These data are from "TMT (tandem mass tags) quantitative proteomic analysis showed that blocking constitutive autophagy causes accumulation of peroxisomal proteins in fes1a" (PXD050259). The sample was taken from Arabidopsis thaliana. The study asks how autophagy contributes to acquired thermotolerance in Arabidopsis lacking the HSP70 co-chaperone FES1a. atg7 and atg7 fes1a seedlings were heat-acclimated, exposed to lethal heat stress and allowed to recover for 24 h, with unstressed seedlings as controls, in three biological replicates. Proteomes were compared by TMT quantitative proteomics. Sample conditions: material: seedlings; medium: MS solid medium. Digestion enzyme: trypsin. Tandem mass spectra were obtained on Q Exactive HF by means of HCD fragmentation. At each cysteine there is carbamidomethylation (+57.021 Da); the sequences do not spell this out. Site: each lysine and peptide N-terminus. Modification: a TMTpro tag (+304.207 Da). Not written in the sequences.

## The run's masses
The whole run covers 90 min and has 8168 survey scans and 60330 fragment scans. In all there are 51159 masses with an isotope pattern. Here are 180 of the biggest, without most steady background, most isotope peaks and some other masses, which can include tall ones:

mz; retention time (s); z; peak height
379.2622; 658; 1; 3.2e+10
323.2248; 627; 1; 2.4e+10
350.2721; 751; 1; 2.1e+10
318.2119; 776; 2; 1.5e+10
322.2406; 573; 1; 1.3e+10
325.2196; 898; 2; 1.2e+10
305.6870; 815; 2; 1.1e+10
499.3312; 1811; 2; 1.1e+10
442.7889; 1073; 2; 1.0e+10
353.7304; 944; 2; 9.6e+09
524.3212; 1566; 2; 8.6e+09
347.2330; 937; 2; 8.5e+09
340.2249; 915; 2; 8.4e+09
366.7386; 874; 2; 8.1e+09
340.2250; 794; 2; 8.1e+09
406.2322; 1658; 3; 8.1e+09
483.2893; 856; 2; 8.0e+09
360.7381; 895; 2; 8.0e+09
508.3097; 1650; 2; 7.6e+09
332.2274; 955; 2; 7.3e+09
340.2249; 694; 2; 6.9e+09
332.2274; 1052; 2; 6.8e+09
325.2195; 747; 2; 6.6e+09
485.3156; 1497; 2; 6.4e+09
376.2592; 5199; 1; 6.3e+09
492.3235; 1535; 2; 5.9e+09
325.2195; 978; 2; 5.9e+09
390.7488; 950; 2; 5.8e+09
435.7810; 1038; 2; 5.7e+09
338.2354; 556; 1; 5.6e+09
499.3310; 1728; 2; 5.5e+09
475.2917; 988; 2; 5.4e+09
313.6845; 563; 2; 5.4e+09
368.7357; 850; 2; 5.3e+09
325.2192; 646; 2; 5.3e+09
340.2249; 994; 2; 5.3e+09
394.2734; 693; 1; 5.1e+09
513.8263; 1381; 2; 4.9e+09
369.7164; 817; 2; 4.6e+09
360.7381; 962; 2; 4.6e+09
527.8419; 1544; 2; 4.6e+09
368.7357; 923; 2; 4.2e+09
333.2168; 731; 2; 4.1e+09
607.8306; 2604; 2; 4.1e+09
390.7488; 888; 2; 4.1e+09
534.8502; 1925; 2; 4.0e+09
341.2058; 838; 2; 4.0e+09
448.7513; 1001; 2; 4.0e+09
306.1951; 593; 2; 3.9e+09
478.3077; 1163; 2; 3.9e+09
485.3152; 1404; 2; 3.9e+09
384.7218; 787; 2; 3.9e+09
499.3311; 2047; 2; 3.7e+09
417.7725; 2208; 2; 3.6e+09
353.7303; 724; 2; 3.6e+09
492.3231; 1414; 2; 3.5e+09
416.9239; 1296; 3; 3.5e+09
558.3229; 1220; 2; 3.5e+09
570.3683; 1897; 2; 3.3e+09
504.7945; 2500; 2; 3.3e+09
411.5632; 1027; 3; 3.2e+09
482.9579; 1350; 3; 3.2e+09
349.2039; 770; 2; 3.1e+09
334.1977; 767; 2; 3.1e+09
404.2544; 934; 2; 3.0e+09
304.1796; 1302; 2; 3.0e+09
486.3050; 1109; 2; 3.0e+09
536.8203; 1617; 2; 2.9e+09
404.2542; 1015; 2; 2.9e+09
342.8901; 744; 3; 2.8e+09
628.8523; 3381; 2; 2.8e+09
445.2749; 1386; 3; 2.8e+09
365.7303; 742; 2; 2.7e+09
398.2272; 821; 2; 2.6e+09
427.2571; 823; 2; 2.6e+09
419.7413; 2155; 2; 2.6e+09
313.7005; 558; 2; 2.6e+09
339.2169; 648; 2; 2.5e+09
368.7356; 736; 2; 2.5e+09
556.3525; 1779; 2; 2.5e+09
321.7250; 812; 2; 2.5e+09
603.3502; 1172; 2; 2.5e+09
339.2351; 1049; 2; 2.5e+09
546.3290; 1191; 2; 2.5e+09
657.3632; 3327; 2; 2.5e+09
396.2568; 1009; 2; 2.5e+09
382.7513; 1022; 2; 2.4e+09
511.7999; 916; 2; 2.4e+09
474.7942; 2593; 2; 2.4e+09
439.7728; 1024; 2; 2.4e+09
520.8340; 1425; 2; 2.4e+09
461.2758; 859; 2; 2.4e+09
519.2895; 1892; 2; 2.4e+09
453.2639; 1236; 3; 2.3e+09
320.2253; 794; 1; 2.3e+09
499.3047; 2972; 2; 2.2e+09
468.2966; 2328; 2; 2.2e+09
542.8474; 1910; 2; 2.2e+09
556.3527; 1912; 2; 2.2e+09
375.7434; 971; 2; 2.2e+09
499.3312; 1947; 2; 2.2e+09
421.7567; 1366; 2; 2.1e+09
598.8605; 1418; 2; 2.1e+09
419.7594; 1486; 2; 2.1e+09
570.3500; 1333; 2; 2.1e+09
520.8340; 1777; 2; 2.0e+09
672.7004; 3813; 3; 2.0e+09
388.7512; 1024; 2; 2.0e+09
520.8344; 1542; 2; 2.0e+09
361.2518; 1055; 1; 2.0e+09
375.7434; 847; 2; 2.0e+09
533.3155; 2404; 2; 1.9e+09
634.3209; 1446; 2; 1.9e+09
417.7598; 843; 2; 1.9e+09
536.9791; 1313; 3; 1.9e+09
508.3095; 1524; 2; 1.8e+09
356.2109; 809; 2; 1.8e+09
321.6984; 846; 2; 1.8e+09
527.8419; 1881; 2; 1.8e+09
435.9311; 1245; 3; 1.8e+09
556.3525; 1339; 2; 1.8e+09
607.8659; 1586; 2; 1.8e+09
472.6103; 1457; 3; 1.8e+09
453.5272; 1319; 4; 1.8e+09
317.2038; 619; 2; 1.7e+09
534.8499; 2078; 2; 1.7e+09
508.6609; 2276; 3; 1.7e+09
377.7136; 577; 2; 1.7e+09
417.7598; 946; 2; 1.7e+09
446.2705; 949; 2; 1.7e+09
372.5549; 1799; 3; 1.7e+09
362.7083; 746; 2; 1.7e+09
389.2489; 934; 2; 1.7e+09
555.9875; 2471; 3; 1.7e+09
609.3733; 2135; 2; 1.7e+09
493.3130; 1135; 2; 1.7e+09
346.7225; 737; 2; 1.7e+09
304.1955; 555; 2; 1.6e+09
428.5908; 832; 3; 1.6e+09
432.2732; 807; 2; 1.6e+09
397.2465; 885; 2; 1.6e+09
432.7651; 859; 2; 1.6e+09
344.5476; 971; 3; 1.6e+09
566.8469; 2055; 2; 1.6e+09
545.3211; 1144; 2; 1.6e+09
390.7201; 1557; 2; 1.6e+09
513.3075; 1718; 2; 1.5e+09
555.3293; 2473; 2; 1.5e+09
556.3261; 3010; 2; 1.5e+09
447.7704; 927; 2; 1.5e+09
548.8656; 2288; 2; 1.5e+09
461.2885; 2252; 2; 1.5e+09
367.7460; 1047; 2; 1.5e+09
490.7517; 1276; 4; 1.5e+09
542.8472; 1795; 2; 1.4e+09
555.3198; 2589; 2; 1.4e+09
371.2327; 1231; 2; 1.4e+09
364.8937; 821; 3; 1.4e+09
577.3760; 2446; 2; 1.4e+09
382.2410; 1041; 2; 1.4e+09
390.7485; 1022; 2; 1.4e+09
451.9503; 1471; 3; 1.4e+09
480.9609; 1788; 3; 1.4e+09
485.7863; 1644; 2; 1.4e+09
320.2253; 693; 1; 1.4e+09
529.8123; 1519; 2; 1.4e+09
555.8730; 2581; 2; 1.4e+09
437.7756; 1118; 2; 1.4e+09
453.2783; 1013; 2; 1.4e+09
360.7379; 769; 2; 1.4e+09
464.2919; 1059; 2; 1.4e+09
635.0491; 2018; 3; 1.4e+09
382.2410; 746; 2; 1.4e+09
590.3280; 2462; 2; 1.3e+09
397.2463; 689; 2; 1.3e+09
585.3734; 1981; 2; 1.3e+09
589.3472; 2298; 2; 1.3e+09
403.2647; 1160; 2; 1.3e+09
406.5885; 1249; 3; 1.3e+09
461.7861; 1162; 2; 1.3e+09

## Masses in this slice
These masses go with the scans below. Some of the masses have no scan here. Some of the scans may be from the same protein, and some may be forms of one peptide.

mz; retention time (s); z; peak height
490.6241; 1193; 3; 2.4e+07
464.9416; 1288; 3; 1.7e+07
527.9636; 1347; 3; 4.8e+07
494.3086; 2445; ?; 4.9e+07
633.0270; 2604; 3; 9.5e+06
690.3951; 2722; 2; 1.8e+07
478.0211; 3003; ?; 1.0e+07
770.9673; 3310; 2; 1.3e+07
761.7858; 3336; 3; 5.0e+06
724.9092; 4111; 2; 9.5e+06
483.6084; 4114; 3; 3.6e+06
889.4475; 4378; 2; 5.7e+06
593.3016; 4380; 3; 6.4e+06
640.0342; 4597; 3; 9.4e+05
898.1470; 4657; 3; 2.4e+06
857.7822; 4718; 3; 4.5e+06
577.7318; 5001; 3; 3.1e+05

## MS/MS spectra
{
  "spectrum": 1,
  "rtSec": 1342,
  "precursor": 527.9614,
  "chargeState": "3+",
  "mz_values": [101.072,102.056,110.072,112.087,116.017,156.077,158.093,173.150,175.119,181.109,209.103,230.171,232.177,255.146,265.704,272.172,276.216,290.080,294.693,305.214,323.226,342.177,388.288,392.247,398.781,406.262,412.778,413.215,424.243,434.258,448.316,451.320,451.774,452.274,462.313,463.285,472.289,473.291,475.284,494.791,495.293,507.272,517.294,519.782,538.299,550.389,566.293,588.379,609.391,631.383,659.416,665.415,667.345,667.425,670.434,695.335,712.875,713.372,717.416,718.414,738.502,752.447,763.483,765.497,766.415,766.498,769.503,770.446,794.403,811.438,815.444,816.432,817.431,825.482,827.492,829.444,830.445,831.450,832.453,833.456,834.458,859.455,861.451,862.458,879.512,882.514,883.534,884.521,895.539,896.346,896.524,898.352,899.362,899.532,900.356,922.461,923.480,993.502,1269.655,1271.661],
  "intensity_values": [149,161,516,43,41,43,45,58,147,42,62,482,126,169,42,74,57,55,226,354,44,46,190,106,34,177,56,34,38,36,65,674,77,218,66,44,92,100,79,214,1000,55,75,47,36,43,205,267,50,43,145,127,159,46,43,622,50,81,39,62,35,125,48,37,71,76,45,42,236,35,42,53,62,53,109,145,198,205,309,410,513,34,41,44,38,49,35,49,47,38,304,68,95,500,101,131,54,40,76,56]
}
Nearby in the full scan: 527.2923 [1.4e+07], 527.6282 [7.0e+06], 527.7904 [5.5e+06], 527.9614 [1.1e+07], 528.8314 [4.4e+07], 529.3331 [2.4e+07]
Peak identities:
* 101.072 = immonium Q
* 102.056 = immonium E
* 110.072 = immonium H
* 294.693 = y2^2+
* 305.214 = cleaved tag
* 406.262 = b1
* 451.320 = y1
* 538.299 = a2
* 566.293 = b2
* 588.379 = y2
* 659.416 = y3
* 667.345 = a3
* 695.335 = b3
* 770.446 = y4-NH3
* 794.403 = b4
* 922.461 = b5
* 993.502 = b6
Top hit: TCEVQAHK isolated at M+1
Confidence in the match: very high, 99%
Could also be: nothing close
Protein: peptidylprolyl isomerase (AT9943_LOCUS21644, A0A7G2FII8)

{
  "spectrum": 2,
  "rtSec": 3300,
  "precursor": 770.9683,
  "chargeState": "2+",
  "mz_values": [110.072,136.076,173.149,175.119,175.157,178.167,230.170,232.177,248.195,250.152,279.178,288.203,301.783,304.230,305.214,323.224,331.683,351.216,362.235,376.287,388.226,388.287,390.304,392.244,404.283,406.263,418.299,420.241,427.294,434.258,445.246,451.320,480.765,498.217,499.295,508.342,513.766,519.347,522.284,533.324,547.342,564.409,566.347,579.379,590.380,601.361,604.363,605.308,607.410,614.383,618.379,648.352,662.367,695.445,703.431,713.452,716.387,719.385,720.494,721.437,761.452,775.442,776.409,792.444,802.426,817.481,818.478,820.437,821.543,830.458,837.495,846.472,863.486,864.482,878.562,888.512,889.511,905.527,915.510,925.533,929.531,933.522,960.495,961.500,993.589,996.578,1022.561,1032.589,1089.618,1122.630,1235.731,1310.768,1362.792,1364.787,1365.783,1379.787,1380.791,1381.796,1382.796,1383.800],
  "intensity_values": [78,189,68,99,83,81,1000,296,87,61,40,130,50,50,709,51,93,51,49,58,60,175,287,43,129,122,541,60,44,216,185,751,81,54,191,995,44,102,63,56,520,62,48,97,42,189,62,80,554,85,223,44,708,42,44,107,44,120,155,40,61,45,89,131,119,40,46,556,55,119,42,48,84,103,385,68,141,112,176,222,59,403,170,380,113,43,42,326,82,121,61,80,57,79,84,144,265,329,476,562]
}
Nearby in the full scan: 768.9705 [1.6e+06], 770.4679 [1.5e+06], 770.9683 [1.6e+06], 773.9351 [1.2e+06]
Peak identities:
* 305.214 = cleaved tag
* 390.304 = a1
* 418.299 = b1
* 451.320 = y1
* 508.342 = y2
* 519.347 = a2
* 547.342 = b2
* 590.380 = y3-NH3
* 607.410 = y3
* 662.367 = b3
* 719.385 = b4
* 720.494 = y4
* 792.444 = a5
* 802.426 = b5-H2O
* 820.437 = b5
* 821.543 = y5
* 878.562 = y6
* 905.527 = a6
* 915.510 = b6-H2O
* 933.522 = b6
* 993.589 = y7
* 1032.589 = b7
* 1089.618 = b8
* 1122.630 = y8
Top hit: LEDGTIVGK isolated at M+1
Confidence in the match: very high, 99%
Could also be: nothing close
Protein: peptidylprolyl isomerase (AT9943_LOCUS21644, A0A7G2FII8)

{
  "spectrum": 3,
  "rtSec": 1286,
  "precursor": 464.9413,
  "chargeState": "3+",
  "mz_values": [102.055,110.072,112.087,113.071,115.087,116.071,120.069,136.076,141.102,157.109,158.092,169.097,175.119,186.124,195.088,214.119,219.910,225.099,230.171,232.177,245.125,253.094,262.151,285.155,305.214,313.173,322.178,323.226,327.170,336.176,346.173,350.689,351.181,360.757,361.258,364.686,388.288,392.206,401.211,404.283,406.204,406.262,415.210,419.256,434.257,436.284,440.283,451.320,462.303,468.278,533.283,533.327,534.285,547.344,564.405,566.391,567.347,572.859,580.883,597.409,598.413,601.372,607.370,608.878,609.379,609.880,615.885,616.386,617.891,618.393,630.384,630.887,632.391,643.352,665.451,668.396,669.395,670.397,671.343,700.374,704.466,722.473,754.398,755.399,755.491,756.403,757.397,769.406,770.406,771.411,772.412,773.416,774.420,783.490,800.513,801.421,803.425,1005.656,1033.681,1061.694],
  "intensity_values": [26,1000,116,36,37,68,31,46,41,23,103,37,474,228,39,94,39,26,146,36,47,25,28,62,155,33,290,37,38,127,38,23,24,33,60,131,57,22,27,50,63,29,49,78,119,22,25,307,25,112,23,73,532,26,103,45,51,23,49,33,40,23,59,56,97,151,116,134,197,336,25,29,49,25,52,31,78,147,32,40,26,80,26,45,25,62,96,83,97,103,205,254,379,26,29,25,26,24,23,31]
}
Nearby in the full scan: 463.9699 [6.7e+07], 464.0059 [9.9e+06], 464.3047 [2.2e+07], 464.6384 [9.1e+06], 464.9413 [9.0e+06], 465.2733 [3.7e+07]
Peak identities:
* 110.072 = immonium H
* 305.214 = cleaved tag
* 327.170 = b3-H2O^2+
* 336.176 = b3^2+
* 364.686 = b4^2+
* 406.204 = b5-H2O^2+
* 415.210 = b5^2+
* 419.256 = b1
* 451.320 = y1
* 534.285 = b2
* 564.405 = y2
* 643.352 = a3
* 665.451 = y3
* 671.343 = b3
* 704.466 = y4-H2O
* 722.473 = y4
Top hit: NDHGTLK
Confidence in the match: very high, 99%
Could also be: nothing close
Protein: Cold-regulated 413 plasma membrane protein 1 (COR413PM1, Q9XIM7)

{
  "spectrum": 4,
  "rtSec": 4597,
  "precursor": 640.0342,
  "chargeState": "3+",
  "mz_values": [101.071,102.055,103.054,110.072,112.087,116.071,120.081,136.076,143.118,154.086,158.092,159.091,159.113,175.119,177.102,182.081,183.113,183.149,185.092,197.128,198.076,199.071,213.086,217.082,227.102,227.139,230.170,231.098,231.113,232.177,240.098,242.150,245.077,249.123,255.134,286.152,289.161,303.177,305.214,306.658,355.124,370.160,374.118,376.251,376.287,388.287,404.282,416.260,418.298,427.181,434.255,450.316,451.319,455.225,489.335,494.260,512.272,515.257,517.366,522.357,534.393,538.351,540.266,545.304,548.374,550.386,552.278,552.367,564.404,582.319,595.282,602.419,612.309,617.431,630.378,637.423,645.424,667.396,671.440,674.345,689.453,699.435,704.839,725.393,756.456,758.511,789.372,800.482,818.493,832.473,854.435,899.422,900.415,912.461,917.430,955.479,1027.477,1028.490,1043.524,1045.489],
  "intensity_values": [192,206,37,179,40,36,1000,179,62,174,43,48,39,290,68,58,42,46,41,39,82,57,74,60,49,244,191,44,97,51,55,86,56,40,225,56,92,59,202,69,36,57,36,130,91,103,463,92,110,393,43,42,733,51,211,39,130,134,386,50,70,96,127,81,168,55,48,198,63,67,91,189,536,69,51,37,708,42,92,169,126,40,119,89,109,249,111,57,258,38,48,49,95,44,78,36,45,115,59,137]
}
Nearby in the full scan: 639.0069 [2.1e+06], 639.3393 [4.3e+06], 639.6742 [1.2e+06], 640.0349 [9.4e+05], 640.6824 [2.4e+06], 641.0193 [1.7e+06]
Peak identities:
* 101.071 = immonium Q
* 102.055 = immonium E
* 112.087 = immonium R-NH3
* 158.092 = y1-NH3
* 175.119 = y1
* 286.152 = y2-NH3
* 303.177 = y2
* 305.214 = cleaved tag
* 374.118 = int(DEE)
* 376.287 = a1
* 404.282 = b1
* 416.260 = y3
* 517.366 = b2
* 545.304 = y4
* 617.431 = a3
* 645.424 = b3
* 674.345 = y5
* 758.511 = b4
* 789.372 = y6
* 899.422 = y7-H2O
* 917.430 = y7
* 1027.477 = y8-H2O
* 1045.489 = y8
Top hit: VLQLIQQDEELQR isolated at M+2
Confidence in the match: very high, 99%
Could also be: nothing close
Protein: GDSL esterase/lipase At3g05180 (At3g05180, Q9MAA1)

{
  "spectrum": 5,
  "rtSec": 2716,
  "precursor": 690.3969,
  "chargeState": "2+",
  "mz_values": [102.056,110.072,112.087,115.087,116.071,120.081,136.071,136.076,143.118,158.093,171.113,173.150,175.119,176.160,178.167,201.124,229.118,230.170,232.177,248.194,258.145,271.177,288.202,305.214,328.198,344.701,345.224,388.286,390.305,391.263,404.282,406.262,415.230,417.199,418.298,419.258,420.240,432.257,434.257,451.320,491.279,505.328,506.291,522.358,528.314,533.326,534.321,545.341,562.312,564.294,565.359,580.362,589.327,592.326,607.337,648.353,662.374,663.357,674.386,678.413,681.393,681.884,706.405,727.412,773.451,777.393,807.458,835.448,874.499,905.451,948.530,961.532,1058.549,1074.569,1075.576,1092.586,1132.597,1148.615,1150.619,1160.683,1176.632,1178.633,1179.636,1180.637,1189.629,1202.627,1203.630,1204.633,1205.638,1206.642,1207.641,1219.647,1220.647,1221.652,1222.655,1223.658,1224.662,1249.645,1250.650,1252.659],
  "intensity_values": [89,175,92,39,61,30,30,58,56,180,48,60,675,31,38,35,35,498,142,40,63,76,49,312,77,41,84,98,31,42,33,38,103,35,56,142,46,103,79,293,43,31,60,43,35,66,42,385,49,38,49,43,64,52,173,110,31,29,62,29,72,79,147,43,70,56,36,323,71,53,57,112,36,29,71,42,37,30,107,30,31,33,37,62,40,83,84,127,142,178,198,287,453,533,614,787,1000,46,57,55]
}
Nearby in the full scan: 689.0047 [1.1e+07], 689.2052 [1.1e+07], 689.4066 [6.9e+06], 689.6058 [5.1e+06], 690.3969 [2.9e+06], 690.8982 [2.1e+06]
Peak identities:
* 102.056 = immonium E
* 112.087 = immonium R-NH3
* 158.093 = y1-NH3
* 175.119 = y1
* 258.145 = int(ISG)
* 271.177 = y2-NH3
* 288.202 = y2
* 305.214 = cleaved tag
* 328.198 = y3-NH3
* 345.224 = y3
* 391.263 = a1
* 415.230 = y4-NH3
* 417.199 = int(STVE)
* 419.258 = b1
* 432.257 = y4
* 506.291 = b2
* 528.314 = y5-NH3
* 545.341 = y5
* 589.327 = b3-H2O
* 607.337 = b3
* 674.386 = y6
* 678.413 = a4
* 681.393 = prec-H2O^2+
* 681.884 = prec-NH3^2+
* 706.405 = b4
* 773.451 = y7
* 807.458 = a5
* 835.448 = b5
* 874.499 = y8
* 948.530 = b6
* 961.532 = y9
* 1074.569 = b8-H2O
* 1092.586 = b8
Top hit: NSTVEISGLR
Confidence in the match: very high, 99%
Could also be: nothing close
Protein: ABC transporter I family member 20 (ABCI20, Q9LZ98)

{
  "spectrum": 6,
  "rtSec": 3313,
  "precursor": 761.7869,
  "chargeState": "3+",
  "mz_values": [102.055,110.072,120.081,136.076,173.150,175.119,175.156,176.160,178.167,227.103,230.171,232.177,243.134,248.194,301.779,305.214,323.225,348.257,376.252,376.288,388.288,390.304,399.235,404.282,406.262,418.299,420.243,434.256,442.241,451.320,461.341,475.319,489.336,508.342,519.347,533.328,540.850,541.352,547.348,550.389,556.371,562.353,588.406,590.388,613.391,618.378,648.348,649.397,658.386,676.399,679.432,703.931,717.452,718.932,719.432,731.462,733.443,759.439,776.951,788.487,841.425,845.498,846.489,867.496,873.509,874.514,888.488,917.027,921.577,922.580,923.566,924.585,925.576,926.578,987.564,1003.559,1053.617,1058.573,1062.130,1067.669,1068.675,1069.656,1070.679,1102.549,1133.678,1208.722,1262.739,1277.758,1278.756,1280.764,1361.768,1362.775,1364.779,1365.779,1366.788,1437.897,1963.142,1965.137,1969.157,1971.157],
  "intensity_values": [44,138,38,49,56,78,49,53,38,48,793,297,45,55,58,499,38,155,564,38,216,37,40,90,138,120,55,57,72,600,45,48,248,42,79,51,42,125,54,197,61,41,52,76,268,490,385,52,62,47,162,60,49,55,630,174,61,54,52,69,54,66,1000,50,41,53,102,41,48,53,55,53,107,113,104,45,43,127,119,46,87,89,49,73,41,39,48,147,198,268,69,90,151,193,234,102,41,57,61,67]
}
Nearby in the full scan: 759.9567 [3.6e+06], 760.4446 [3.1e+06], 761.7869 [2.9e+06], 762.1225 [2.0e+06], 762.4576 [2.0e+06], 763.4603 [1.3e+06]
Peak identities:
* 102.055 = immonium E
* 305.214 = cleaved tag
* 348.257 = a1
* 376.252 = b1
* 451.320 = y1
* 461.341 = a2
* 489.336 = b2
* 550.389 = y2
* 556.371 = y4^2+
* 590.388 = a3
* 613.391 = y5^2+
* 618.378 = b3
* 658.386 = int(NKE-H2O)
* 676.399 = int(NKE)
* 679.432 = y3
* 719.432 = y7^2+
* 731.462 = b4
* 776.951 = y8^2+
* 846.489 = b5
* 1058.573 = b7
Top hit: ALEIDPDNKEVK
Confidence in the match: very high, 99%
Could also be: nothing close
Protein: peptidylprolyl isomerase (AT9943_LOCUS21644, A0A7G2FII8)

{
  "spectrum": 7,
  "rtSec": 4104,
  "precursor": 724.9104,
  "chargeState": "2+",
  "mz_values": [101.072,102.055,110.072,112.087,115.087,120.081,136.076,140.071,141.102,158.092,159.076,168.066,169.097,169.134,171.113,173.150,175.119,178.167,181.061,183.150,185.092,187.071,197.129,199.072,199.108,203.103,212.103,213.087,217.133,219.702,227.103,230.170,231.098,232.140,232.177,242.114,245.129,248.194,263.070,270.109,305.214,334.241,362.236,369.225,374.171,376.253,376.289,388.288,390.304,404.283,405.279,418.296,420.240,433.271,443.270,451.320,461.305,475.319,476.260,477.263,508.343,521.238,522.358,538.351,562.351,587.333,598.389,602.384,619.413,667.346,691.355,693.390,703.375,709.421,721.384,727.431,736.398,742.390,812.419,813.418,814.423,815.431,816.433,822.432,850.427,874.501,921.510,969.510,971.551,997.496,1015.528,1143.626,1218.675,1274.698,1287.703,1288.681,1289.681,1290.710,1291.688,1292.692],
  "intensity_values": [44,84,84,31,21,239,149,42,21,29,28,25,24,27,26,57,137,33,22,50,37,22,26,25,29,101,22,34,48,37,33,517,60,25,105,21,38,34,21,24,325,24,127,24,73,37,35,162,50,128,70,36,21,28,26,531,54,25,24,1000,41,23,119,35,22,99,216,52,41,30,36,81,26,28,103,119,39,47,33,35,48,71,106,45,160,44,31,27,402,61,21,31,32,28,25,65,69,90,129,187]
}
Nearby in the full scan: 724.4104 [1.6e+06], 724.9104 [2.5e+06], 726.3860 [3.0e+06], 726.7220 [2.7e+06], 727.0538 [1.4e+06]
Peak identities:
* 102.055 = immonium E
* 120.081 = immonium F
* 305.214 = cleaved tag
* 334.241 = a1
* 362.236 = b1
* 374.171 = int(PFE)
* 451.320 = y1
* 477.263 = b2
* 521.238 = int(PFEF)
* 598.389 = y2
* 693.390 = a4
* 703.375 = b4-H2O
* 709.421 = y3-H2O
* 721.384 = b4
* 727.431 = y3
* 822.432 = a5
* 850.427 = b5
* 874.501 = y4
* 971.551 = y5
* 997.496 = b6
Top hit: GDPFEFK isolated at M+1
Confidence in the match: very high, 99%
Could also be: nothing close
Protein: peptidylprolyl isomerase (AT9943_LOCUS21644, A0A7G2FII8)

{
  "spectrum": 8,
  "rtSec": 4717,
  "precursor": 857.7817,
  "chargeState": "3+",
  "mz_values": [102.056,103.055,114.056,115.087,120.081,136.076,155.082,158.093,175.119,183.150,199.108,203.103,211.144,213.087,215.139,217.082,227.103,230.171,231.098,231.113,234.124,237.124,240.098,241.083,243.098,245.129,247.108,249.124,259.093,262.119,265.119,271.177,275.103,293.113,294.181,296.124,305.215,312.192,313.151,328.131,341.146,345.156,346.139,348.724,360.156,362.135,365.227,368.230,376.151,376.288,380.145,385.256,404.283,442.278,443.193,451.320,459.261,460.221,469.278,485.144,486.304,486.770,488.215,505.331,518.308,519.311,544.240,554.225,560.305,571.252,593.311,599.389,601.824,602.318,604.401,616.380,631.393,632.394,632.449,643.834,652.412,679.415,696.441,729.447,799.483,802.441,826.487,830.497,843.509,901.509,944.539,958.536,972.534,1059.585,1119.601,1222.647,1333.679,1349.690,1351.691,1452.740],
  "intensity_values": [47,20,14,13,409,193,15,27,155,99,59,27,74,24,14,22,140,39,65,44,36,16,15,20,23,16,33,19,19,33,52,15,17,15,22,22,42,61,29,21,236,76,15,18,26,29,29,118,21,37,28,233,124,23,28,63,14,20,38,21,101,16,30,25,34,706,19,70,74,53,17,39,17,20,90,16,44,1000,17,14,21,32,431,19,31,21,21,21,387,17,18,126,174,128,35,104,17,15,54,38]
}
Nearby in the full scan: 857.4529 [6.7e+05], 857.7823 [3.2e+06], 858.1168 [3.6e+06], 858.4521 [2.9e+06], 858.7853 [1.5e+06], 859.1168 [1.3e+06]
Peak identities:
* 102.056 = immonium E
* 120.081 = immonium F
* 136.076 = immonium Y
* 158.093 = y1-NH3
* 175.119 = y1
* 183.150 = int(IP-CO)
* 199.108 = int(TP)
* 203.103 = int(TE-CO)
* 211.144 = int(IP)
* 213.087 = int(TE-H2O)
* 215.139 = int(IT)
* 217.082 = int(TD)
* 227.103 = int(PE)
* 231.098 = int(TE)
* 231.113 = int(FT-H2O)
* 234.124 = int(NF-CO)
* 237.124 = int(YT-CO)
* 245.129 = int(FP)
* 247.108 = int(YT-H2O)
* 249.124 = int(FT)
* 262.119 = int(NF)
* 265.119 = int(YT)
* 271.177 = y2-NH3
* 275.103 = int(EY-H2O)
* 293.113 = int(EY)
* 294.181 = int(PIT-H2O)
* 305.215 = cleaved tag
* 312.192 = int(PIT)
* 341.146 = int(PEN)
* 348.724 = y6^2+
* 360.156 = int(DFP)
* 362.135 = int(YTD-H2O)
* 368.230 = y3-NH3
* 376.288 = a1
* 380.145 = int(YTD)
* 385.256 = y3
* 404.283 = b1
* 459.261 = int(FPIT)
* 469.278 = y4-NH3
* 486.304 = y4
* 488.215 = int(PENF)
* 519.311 = b2
* 599.389 = y5
* 604.401 = a3
* 632.394 = b3
* 679.415 = y6-NH3
* 696.441 = y6
* 729.447 = b4
* 826.487 = y7-NH3
* 843.509 = y7
* 944.539 = a6
* 958.536 = y8
* 972.534 = b6
* 1059.585 = y9
* 1119.601 = b7
* 1222.647 = y10
* 1333.679 = y11-H2O
* 1349.690 = b9
* 1351.691 = y11
* 1452.740 = y12
Top hit: VDIPENFTEYTDFPITPIR
Confidence in the match: very high, 99%
Could also be: nothing close
Protein: hypothetical protein (AT9943_LOCUS14584, A0A7G2F0P1)

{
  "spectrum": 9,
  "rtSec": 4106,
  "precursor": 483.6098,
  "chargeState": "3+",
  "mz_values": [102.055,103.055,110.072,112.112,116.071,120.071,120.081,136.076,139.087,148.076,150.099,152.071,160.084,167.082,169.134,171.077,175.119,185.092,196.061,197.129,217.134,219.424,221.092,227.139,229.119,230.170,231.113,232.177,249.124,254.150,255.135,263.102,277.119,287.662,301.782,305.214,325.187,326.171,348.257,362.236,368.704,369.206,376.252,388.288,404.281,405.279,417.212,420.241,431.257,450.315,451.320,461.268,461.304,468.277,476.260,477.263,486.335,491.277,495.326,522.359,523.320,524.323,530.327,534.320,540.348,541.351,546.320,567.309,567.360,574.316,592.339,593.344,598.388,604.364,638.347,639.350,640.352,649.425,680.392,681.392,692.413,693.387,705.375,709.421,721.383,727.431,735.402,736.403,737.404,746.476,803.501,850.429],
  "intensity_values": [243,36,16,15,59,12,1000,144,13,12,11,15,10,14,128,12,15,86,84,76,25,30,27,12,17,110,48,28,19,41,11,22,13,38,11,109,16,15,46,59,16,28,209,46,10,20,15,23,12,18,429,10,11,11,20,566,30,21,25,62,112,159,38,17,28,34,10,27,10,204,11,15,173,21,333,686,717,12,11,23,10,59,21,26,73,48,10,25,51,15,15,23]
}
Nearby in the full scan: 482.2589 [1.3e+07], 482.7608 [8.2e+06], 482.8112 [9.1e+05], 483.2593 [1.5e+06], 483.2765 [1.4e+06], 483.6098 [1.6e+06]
Peak identities:
* 102.055 = immonium E
* 120.081 = immonium F
* 305.214 = cleaved tag
* 362.236 = b1
* 451.320 = y1
* 477.263 = b2
* 546.320 = a3
* 574.316 = b3
* 598.388 = y2
* 693.387 = a4
* 709.421 = y3-H2O
* 721.383 = b4
* 727.431 = y3
* 850.429 = b5
Top hit: GDPFEFK isolated at M+1
Confidence in the match: very high, 99%
Could also be: nothing close
Protein: peptidylprolyl isomerase (AT9943_LOCUS21644, A0A7G2FII8)

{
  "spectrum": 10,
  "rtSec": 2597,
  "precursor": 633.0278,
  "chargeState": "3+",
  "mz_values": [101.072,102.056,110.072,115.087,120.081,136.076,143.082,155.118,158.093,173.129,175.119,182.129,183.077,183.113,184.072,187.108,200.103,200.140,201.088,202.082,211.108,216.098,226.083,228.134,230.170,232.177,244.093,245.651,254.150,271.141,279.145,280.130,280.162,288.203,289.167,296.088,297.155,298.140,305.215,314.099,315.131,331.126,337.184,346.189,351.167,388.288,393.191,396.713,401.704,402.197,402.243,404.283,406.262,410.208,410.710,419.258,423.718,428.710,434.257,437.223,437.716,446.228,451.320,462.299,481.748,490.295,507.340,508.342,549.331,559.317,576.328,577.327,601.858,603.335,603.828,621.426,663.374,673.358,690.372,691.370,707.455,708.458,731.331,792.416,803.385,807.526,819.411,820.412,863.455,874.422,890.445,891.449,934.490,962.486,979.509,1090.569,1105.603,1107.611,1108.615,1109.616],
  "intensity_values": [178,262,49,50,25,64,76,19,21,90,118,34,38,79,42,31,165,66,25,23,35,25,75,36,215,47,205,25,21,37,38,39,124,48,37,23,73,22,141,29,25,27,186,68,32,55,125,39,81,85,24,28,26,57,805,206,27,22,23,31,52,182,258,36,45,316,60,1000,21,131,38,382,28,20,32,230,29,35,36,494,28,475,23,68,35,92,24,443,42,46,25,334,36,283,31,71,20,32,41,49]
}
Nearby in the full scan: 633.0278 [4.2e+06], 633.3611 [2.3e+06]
Peak identities:
* 101.072 = immonium Q
* 102.056 = immonium E
* 115.087 = int(AA-CO)
* 143.082 = int(AA)
* 183.077 = int(EA-H2O)
* 184.072 = int(SN-H2O)
* 187.108 = int(VS)
* 200.103 = int(AQ)
* 200.140 = int(QV-CO)
* 201.088 = int(EA)
* 202.082 = int(SN)
* 216.098 = int(NE-CO)
* 226.083 = int(NE-H2O)
* 228.134 = int(QV)
* 244.093 = int(NE)
* 271.141 = int(AAQ)
* 305.215 = cleaved tag
* 315.131 = int(NEA)
* 331.126 = int(SNE)
* 419.258 = b1
* 451.320 = y1
* 462.299 = a2
* 490.295 = b2
* 508.342 = y2
* 549.331 = a3
* 559.317 = b3-H2O
* 577.327 = b3
* 621.426 = y3
* 663.374 = a4
* 673.358 = b4-H2O
* 691.370 = b4
* 708.458 = y4
* 792.416 = a5
* 803.385 = b5-NH3
* 807.526 = y5
* 820.412 = b5
* 863.455 = a6
* 874.422 = b6-NH3
* 891.449 = b6
* 934.490 = a7
* 962.486 = b7
Top hit: NASNEAAQVSIGK
Confidence in the match: very high, 99%
Could also be: nothing close
Protein: Eukaryotic translation initiation factor 4E-1 (EIF4E1, O23252)

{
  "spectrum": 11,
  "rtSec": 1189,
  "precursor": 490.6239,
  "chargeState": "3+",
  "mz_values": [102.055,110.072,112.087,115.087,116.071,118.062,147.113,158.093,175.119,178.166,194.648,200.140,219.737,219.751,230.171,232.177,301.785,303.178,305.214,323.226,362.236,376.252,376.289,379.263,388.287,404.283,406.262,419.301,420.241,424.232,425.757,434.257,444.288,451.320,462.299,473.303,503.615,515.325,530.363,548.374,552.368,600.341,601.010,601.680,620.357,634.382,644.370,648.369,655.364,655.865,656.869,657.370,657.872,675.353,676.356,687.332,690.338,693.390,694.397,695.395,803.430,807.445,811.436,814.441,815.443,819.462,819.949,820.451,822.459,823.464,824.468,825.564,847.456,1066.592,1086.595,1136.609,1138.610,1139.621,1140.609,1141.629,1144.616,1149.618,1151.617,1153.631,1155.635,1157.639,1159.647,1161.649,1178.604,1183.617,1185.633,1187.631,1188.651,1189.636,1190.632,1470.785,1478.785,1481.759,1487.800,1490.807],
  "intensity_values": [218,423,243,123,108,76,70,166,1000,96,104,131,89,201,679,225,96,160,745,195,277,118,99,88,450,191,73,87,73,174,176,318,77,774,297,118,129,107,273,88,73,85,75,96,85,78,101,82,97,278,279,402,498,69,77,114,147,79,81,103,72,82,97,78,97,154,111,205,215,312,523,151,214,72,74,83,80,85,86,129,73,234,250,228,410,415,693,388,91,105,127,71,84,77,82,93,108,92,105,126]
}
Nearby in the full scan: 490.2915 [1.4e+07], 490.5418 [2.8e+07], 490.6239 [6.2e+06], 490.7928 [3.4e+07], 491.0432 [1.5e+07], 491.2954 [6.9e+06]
Peak identities:
* 102.055 = immonium E
* 112.087 = immonium R-NH3
* 158.093 = y1-NH3
* 175.119 = y1
* 305.214 = cleaved tag
* 376.289 = a1
* 404.283 = b1
* 425.757 = y5^2+
* 473.303 = b2-H2O
* 620.357 = b3
Top hit: VSEGKGER
Confidence in the match: moderate, 80%
Could also be: nothing close
Protein: Indole glucosinolate O-methyltransferase 4 (IGMT4, Q9LPU8), if the peptide is right

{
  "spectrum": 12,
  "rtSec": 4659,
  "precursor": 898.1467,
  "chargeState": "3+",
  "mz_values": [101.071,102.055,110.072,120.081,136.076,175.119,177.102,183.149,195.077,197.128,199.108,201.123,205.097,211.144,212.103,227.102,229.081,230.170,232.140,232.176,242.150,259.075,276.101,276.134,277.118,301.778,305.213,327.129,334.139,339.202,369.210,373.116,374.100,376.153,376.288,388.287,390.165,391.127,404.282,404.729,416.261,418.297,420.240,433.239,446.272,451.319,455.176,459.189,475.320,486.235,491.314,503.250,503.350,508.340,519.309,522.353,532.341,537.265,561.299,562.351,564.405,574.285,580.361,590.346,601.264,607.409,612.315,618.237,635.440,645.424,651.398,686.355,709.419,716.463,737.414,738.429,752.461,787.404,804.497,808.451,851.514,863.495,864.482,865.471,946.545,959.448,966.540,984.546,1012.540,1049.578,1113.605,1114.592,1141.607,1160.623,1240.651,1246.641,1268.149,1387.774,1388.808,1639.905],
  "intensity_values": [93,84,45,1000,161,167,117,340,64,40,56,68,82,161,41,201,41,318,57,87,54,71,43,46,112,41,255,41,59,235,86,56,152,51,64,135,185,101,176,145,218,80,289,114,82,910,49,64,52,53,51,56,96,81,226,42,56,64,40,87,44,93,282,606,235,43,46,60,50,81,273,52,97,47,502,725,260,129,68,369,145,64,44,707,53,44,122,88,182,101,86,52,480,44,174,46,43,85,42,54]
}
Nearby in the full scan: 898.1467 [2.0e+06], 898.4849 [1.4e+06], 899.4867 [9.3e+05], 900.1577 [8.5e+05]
Peak identities:
* 101.071 = immonium Q
* 102.055 = immonium E
* 120.081 = immonium F
* 177.102 = int(GF-CO)
* 183.149 = int(PI-CO)
* 197.128 = int(VP)
* 201.123 = int(IS)
* 205.097 = int(GF)
* 211.144 = int(PI)
* 242.150 = int(IQ)
* 276.101 = int(QM[Oxidation])
* 276.134 = int(FAG)
* 277.118 = int(FE)
* 305.213 = cleaved tag
* 334.139 = int(GFE)
* 339.202 = int(PIQ)
* 376.153 = int(M[Oxidation]DI)
* 391.127 = int(QM[Oxidation]D)
* 420.240 = b1
* 451.319 = y1
* 486.235 = int(PIQM[Oxidation])
* 491.314 = a2
* 519.309 = b2
* 562.351 = a3
* 580.361 = y2
* 590.346 = b3
* 601.264 = int(PIQM[Oxidation]D)
* 612.315 = y8-H2O^2+
* 651.398 = y3
* 709.419 = a4
* 737.414 = b4
* 738.429 = y4
* 808.451 = b5
* 851.514 = y5
* 865.471 = b6
* 966.540 = y6
* 984.546 = a7
* 1012.540 = b7
* 1049.578 = y7-CH4SO
* 1240.651 = b9
* 1387.774 = y10-CH4SO
Top hit: DVAFAGFEVPIQM[Oxidation]DISAEK isolated at M+1
Confidence in the match: very high, 98%
Could also be: nothing close
Protein: ABC transporter I family member 20 (ABCI20, Q9LZ98)

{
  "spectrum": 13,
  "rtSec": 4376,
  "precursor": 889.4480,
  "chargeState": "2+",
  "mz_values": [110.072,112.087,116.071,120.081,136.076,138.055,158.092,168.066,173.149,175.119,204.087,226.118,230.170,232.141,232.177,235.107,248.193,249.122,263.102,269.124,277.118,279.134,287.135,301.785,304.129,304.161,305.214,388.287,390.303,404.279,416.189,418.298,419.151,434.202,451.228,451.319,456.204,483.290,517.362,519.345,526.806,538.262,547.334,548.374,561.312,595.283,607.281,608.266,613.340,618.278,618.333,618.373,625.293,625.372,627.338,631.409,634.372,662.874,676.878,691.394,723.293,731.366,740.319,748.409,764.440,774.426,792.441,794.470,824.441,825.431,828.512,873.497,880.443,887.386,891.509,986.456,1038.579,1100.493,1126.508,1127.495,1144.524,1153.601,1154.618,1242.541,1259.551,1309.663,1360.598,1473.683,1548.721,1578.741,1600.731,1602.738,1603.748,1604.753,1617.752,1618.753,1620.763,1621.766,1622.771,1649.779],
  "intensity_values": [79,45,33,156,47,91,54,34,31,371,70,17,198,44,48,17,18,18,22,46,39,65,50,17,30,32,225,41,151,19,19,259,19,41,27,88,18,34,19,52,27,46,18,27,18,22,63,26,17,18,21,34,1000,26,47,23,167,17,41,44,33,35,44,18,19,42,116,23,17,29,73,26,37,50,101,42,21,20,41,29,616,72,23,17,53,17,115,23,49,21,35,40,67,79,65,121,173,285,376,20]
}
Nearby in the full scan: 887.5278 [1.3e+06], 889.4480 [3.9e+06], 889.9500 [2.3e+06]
Peak identities:
* 112.087 = immonium R-NH3
* 120.081 = immonium F
* 158.092 = y1-NH3
* 175.119 = y1
* 235.107 = int(SF)
* 249.122 = int(FE-CO)
* 263.102 = int(FD)
* 277.118 = int(FE)
* 287.135 = y2-NH3
* 304.161 = y2
* 305.214 = cleaved tag
* 390.303 = a1
* 418.298 = b1
* 434.202 = y3-NH3
* 451.228 = y3
* 519.345 = b2
* 538.262 = y4
* 607.281 = y5-H2O
* 608.266 = y5-NH3
* 625.293 = y5
* 634.372 = b3
* 691.394 = b4
* 723.293 = y6-NH3
* 740.319 = y6
* 764.440 = a5
* 774.426 = b5-H2O
* 792.441 = b5
* 873.497 = b6-H2O
* 880.443 = prec-H2O^2+
* 887.386 = y7
* 891.509 = b6
* 986.456 = y8
* 1038.579 = b7
* 1126.508 = y10-H2O
* 1127.495 = y10-NH3
* 1144.524 = y10
* 1153.601 = b8
* 1259.551 = y11
* 1309.663 = b10-H2O
* 1360.598 = y12
Top hit: LTDGTVFDSSFER
Confidence in the match: very high, 99%
Could also be: nothing close
Protein: peptidylprolyl isomerase (AT9943_LOCUS21644, A0A7G2FII8) (or a close relative)

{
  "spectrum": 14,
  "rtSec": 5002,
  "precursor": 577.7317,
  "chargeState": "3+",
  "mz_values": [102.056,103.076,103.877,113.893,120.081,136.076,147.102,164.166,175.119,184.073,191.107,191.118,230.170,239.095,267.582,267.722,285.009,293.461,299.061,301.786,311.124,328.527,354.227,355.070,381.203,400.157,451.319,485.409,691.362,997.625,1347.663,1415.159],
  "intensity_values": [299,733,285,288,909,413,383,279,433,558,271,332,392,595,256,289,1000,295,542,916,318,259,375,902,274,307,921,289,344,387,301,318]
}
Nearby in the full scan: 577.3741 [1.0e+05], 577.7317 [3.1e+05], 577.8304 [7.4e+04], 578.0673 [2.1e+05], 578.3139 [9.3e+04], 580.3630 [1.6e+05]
Peak identities: no ion series assigned
Top hit: no reliable match

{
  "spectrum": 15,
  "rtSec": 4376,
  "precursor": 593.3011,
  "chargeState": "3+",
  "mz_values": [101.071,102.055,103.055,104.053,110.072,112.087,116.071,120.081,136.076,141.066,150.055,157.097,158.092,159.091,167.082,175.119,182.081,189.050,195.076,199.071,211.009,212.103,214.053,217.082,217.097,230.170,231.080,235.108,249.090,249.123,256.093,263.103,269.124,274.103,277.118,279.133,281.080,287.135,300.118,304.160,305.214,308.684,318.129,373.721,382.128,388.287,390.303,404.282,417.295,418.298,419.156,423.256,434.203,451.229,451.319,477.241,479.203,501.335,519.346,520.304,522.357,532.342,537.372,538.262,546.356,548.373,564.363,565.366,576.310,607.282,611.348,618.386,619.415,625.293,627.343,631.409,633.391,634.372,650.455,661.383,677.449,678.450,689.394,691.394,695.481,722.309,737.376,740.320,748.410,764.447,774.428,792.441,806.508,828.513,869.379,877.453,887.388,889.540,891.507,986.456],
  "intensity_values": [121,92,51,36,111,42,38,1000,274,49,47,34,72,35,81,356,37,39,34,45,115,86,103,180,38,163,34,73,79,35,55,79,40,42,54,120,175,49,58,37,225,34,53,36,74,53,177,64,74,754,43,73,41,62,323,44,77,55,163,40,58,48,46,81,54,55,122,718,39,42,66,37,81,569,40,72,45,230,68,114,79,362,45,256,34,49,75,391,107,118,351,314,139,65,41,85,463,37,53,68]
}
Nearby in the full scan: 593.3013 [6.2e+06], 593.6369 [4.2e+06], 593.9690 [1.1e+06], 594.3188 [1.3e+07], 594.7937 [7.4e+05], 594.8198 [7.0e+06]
Same neutral mass as scan 13, in a different charge state and at about the same time. The peaks in common include that scan's y1, y2, y3, y4, y5, y6, y7 and y8.
Peak identities:
* 102.055 = immonium E
* 112.087 = immonium R-NH3
* 120.081 = immonium F
* 158.092 = y1-NH3
* 175.119 = y1
* 199.071 = int(TD-H2O)
* 217.082 = int(TD)
* 217.097 = int(SF-H2O)
* 235.108 = int(SF)
* 249.123 = int(FE-CO)
* 256.093 = int(TDG-H2O)
* 263.103 = int(FD)
* 274.103 = int(TDG)
* 277.118 = int(FE)
* 287.135 = y2-NH3
* 304.160 = y2
* 305.214 = cleaved tag
* 390.303 = a1
* 418.298 = b1
* 434.203 = y3-NH3
* 451.229 = y3
* 501.335 = b2-H2O
* 519.346 = b2
* 538.262 = y4
* 607.282 = y5-H2O
* 625.293 = y5
* 634.372 = b3
* 691.394 = b4
* 722.309 = y6-H2O
* 740.320 = y6
* 764.447 = a5
* 774.428 = b5-H2O
* 792.441 = b5
* 869.379 = y7-H2O
* 887.388 = y7
* 891.507 = b6
* 986.456 = y8
Top hit: LTDGTVFDSSFER
Confidence in the match: very high, 99%
Could also be: nothing close
Protein: peptidylprolyl isomerase (AT9943_LOCUS21644, A0A7G2FII8) (or a close relative)

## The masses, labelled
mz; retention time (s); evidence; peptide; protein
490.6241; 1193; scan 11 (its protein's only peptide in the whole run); VSEGKGER (uncertain); IGMT4, if the peptide is right (rests on one peptide)
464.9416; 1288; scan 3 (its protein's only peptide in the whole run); NDHGTLK; COR413PM1 (rests on one peptide)
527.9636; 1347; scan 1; TCEVQAHK isolated at M+1; peptidylprolyl isomerase (A0A7G2FII8)
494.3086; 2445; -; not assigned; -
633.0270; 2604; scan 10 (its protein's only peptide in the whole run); NASNEAAQVSIGK; EIF4E1 (rests on one peptide)
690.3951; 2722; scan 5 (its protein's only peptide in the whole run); NSTVEISGLR; ABCI20 (rests on one peptide)
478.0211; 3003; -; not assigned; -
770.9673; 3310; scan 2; LEDGTIVGK isolated at M+1; peptidylprolyl isomerase (A0A7G2FII8)
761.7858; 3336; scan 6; ALEIDPDNKEVK; peptidylprolyl isomerase (A0A7G2FII8)
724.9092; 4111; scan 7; GDPFEFK isolated at M+1; peptidylprolyl isomerase (A0A7G2FII8)
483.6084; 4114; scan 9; GDPFEFK isolated at M+1; peptidylprolyl isomerase (A0A7G2FII8)
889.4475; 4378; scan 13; LTDGTVFDSSFER; peptidylprolyl isomerase (A0A7G2FII8) (or a close relative)
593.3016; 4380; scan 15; LTDGTVFDSSFER; peptidylprolyl isomerase (A0A7G2FII8) (or a close relative)
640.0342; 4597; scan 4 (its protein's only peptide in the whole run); VLQLIQQDEELQR isolated at M+2; At3g05180 (rests on one peptide)
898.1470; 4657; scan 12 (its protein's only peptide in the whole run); DVAFAGFEVPIQM[Oxidation]DISAEK isolated at M+1; ABCI20 (rests on one peptide)
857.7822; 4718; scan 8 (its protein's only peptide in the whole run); VDIPENFTEYTDFPITPIR; hypothetical protein (A0A7G2F0P1) (rests on one peptide)
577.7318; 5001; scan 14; not assigned; -

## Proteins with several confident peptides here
- Scans 1, 2, 6, 7, 9, 13 and 15: 5 peptides of peptidylprolyl isomerase (AT9943_LOCUS21644, A0A7G2FII8). These scans cover residues 44-51, 63-82, 592-600 and 919-930 of its 978 residues. 1 of the peptides could also come from a close relative.
- Scans 5 and 12: 2 peptides of ABC transporter I family member 20 (ABCI20, Q9LZ98). These scans cover residues 11-20 and 108-126 of its 328 residues.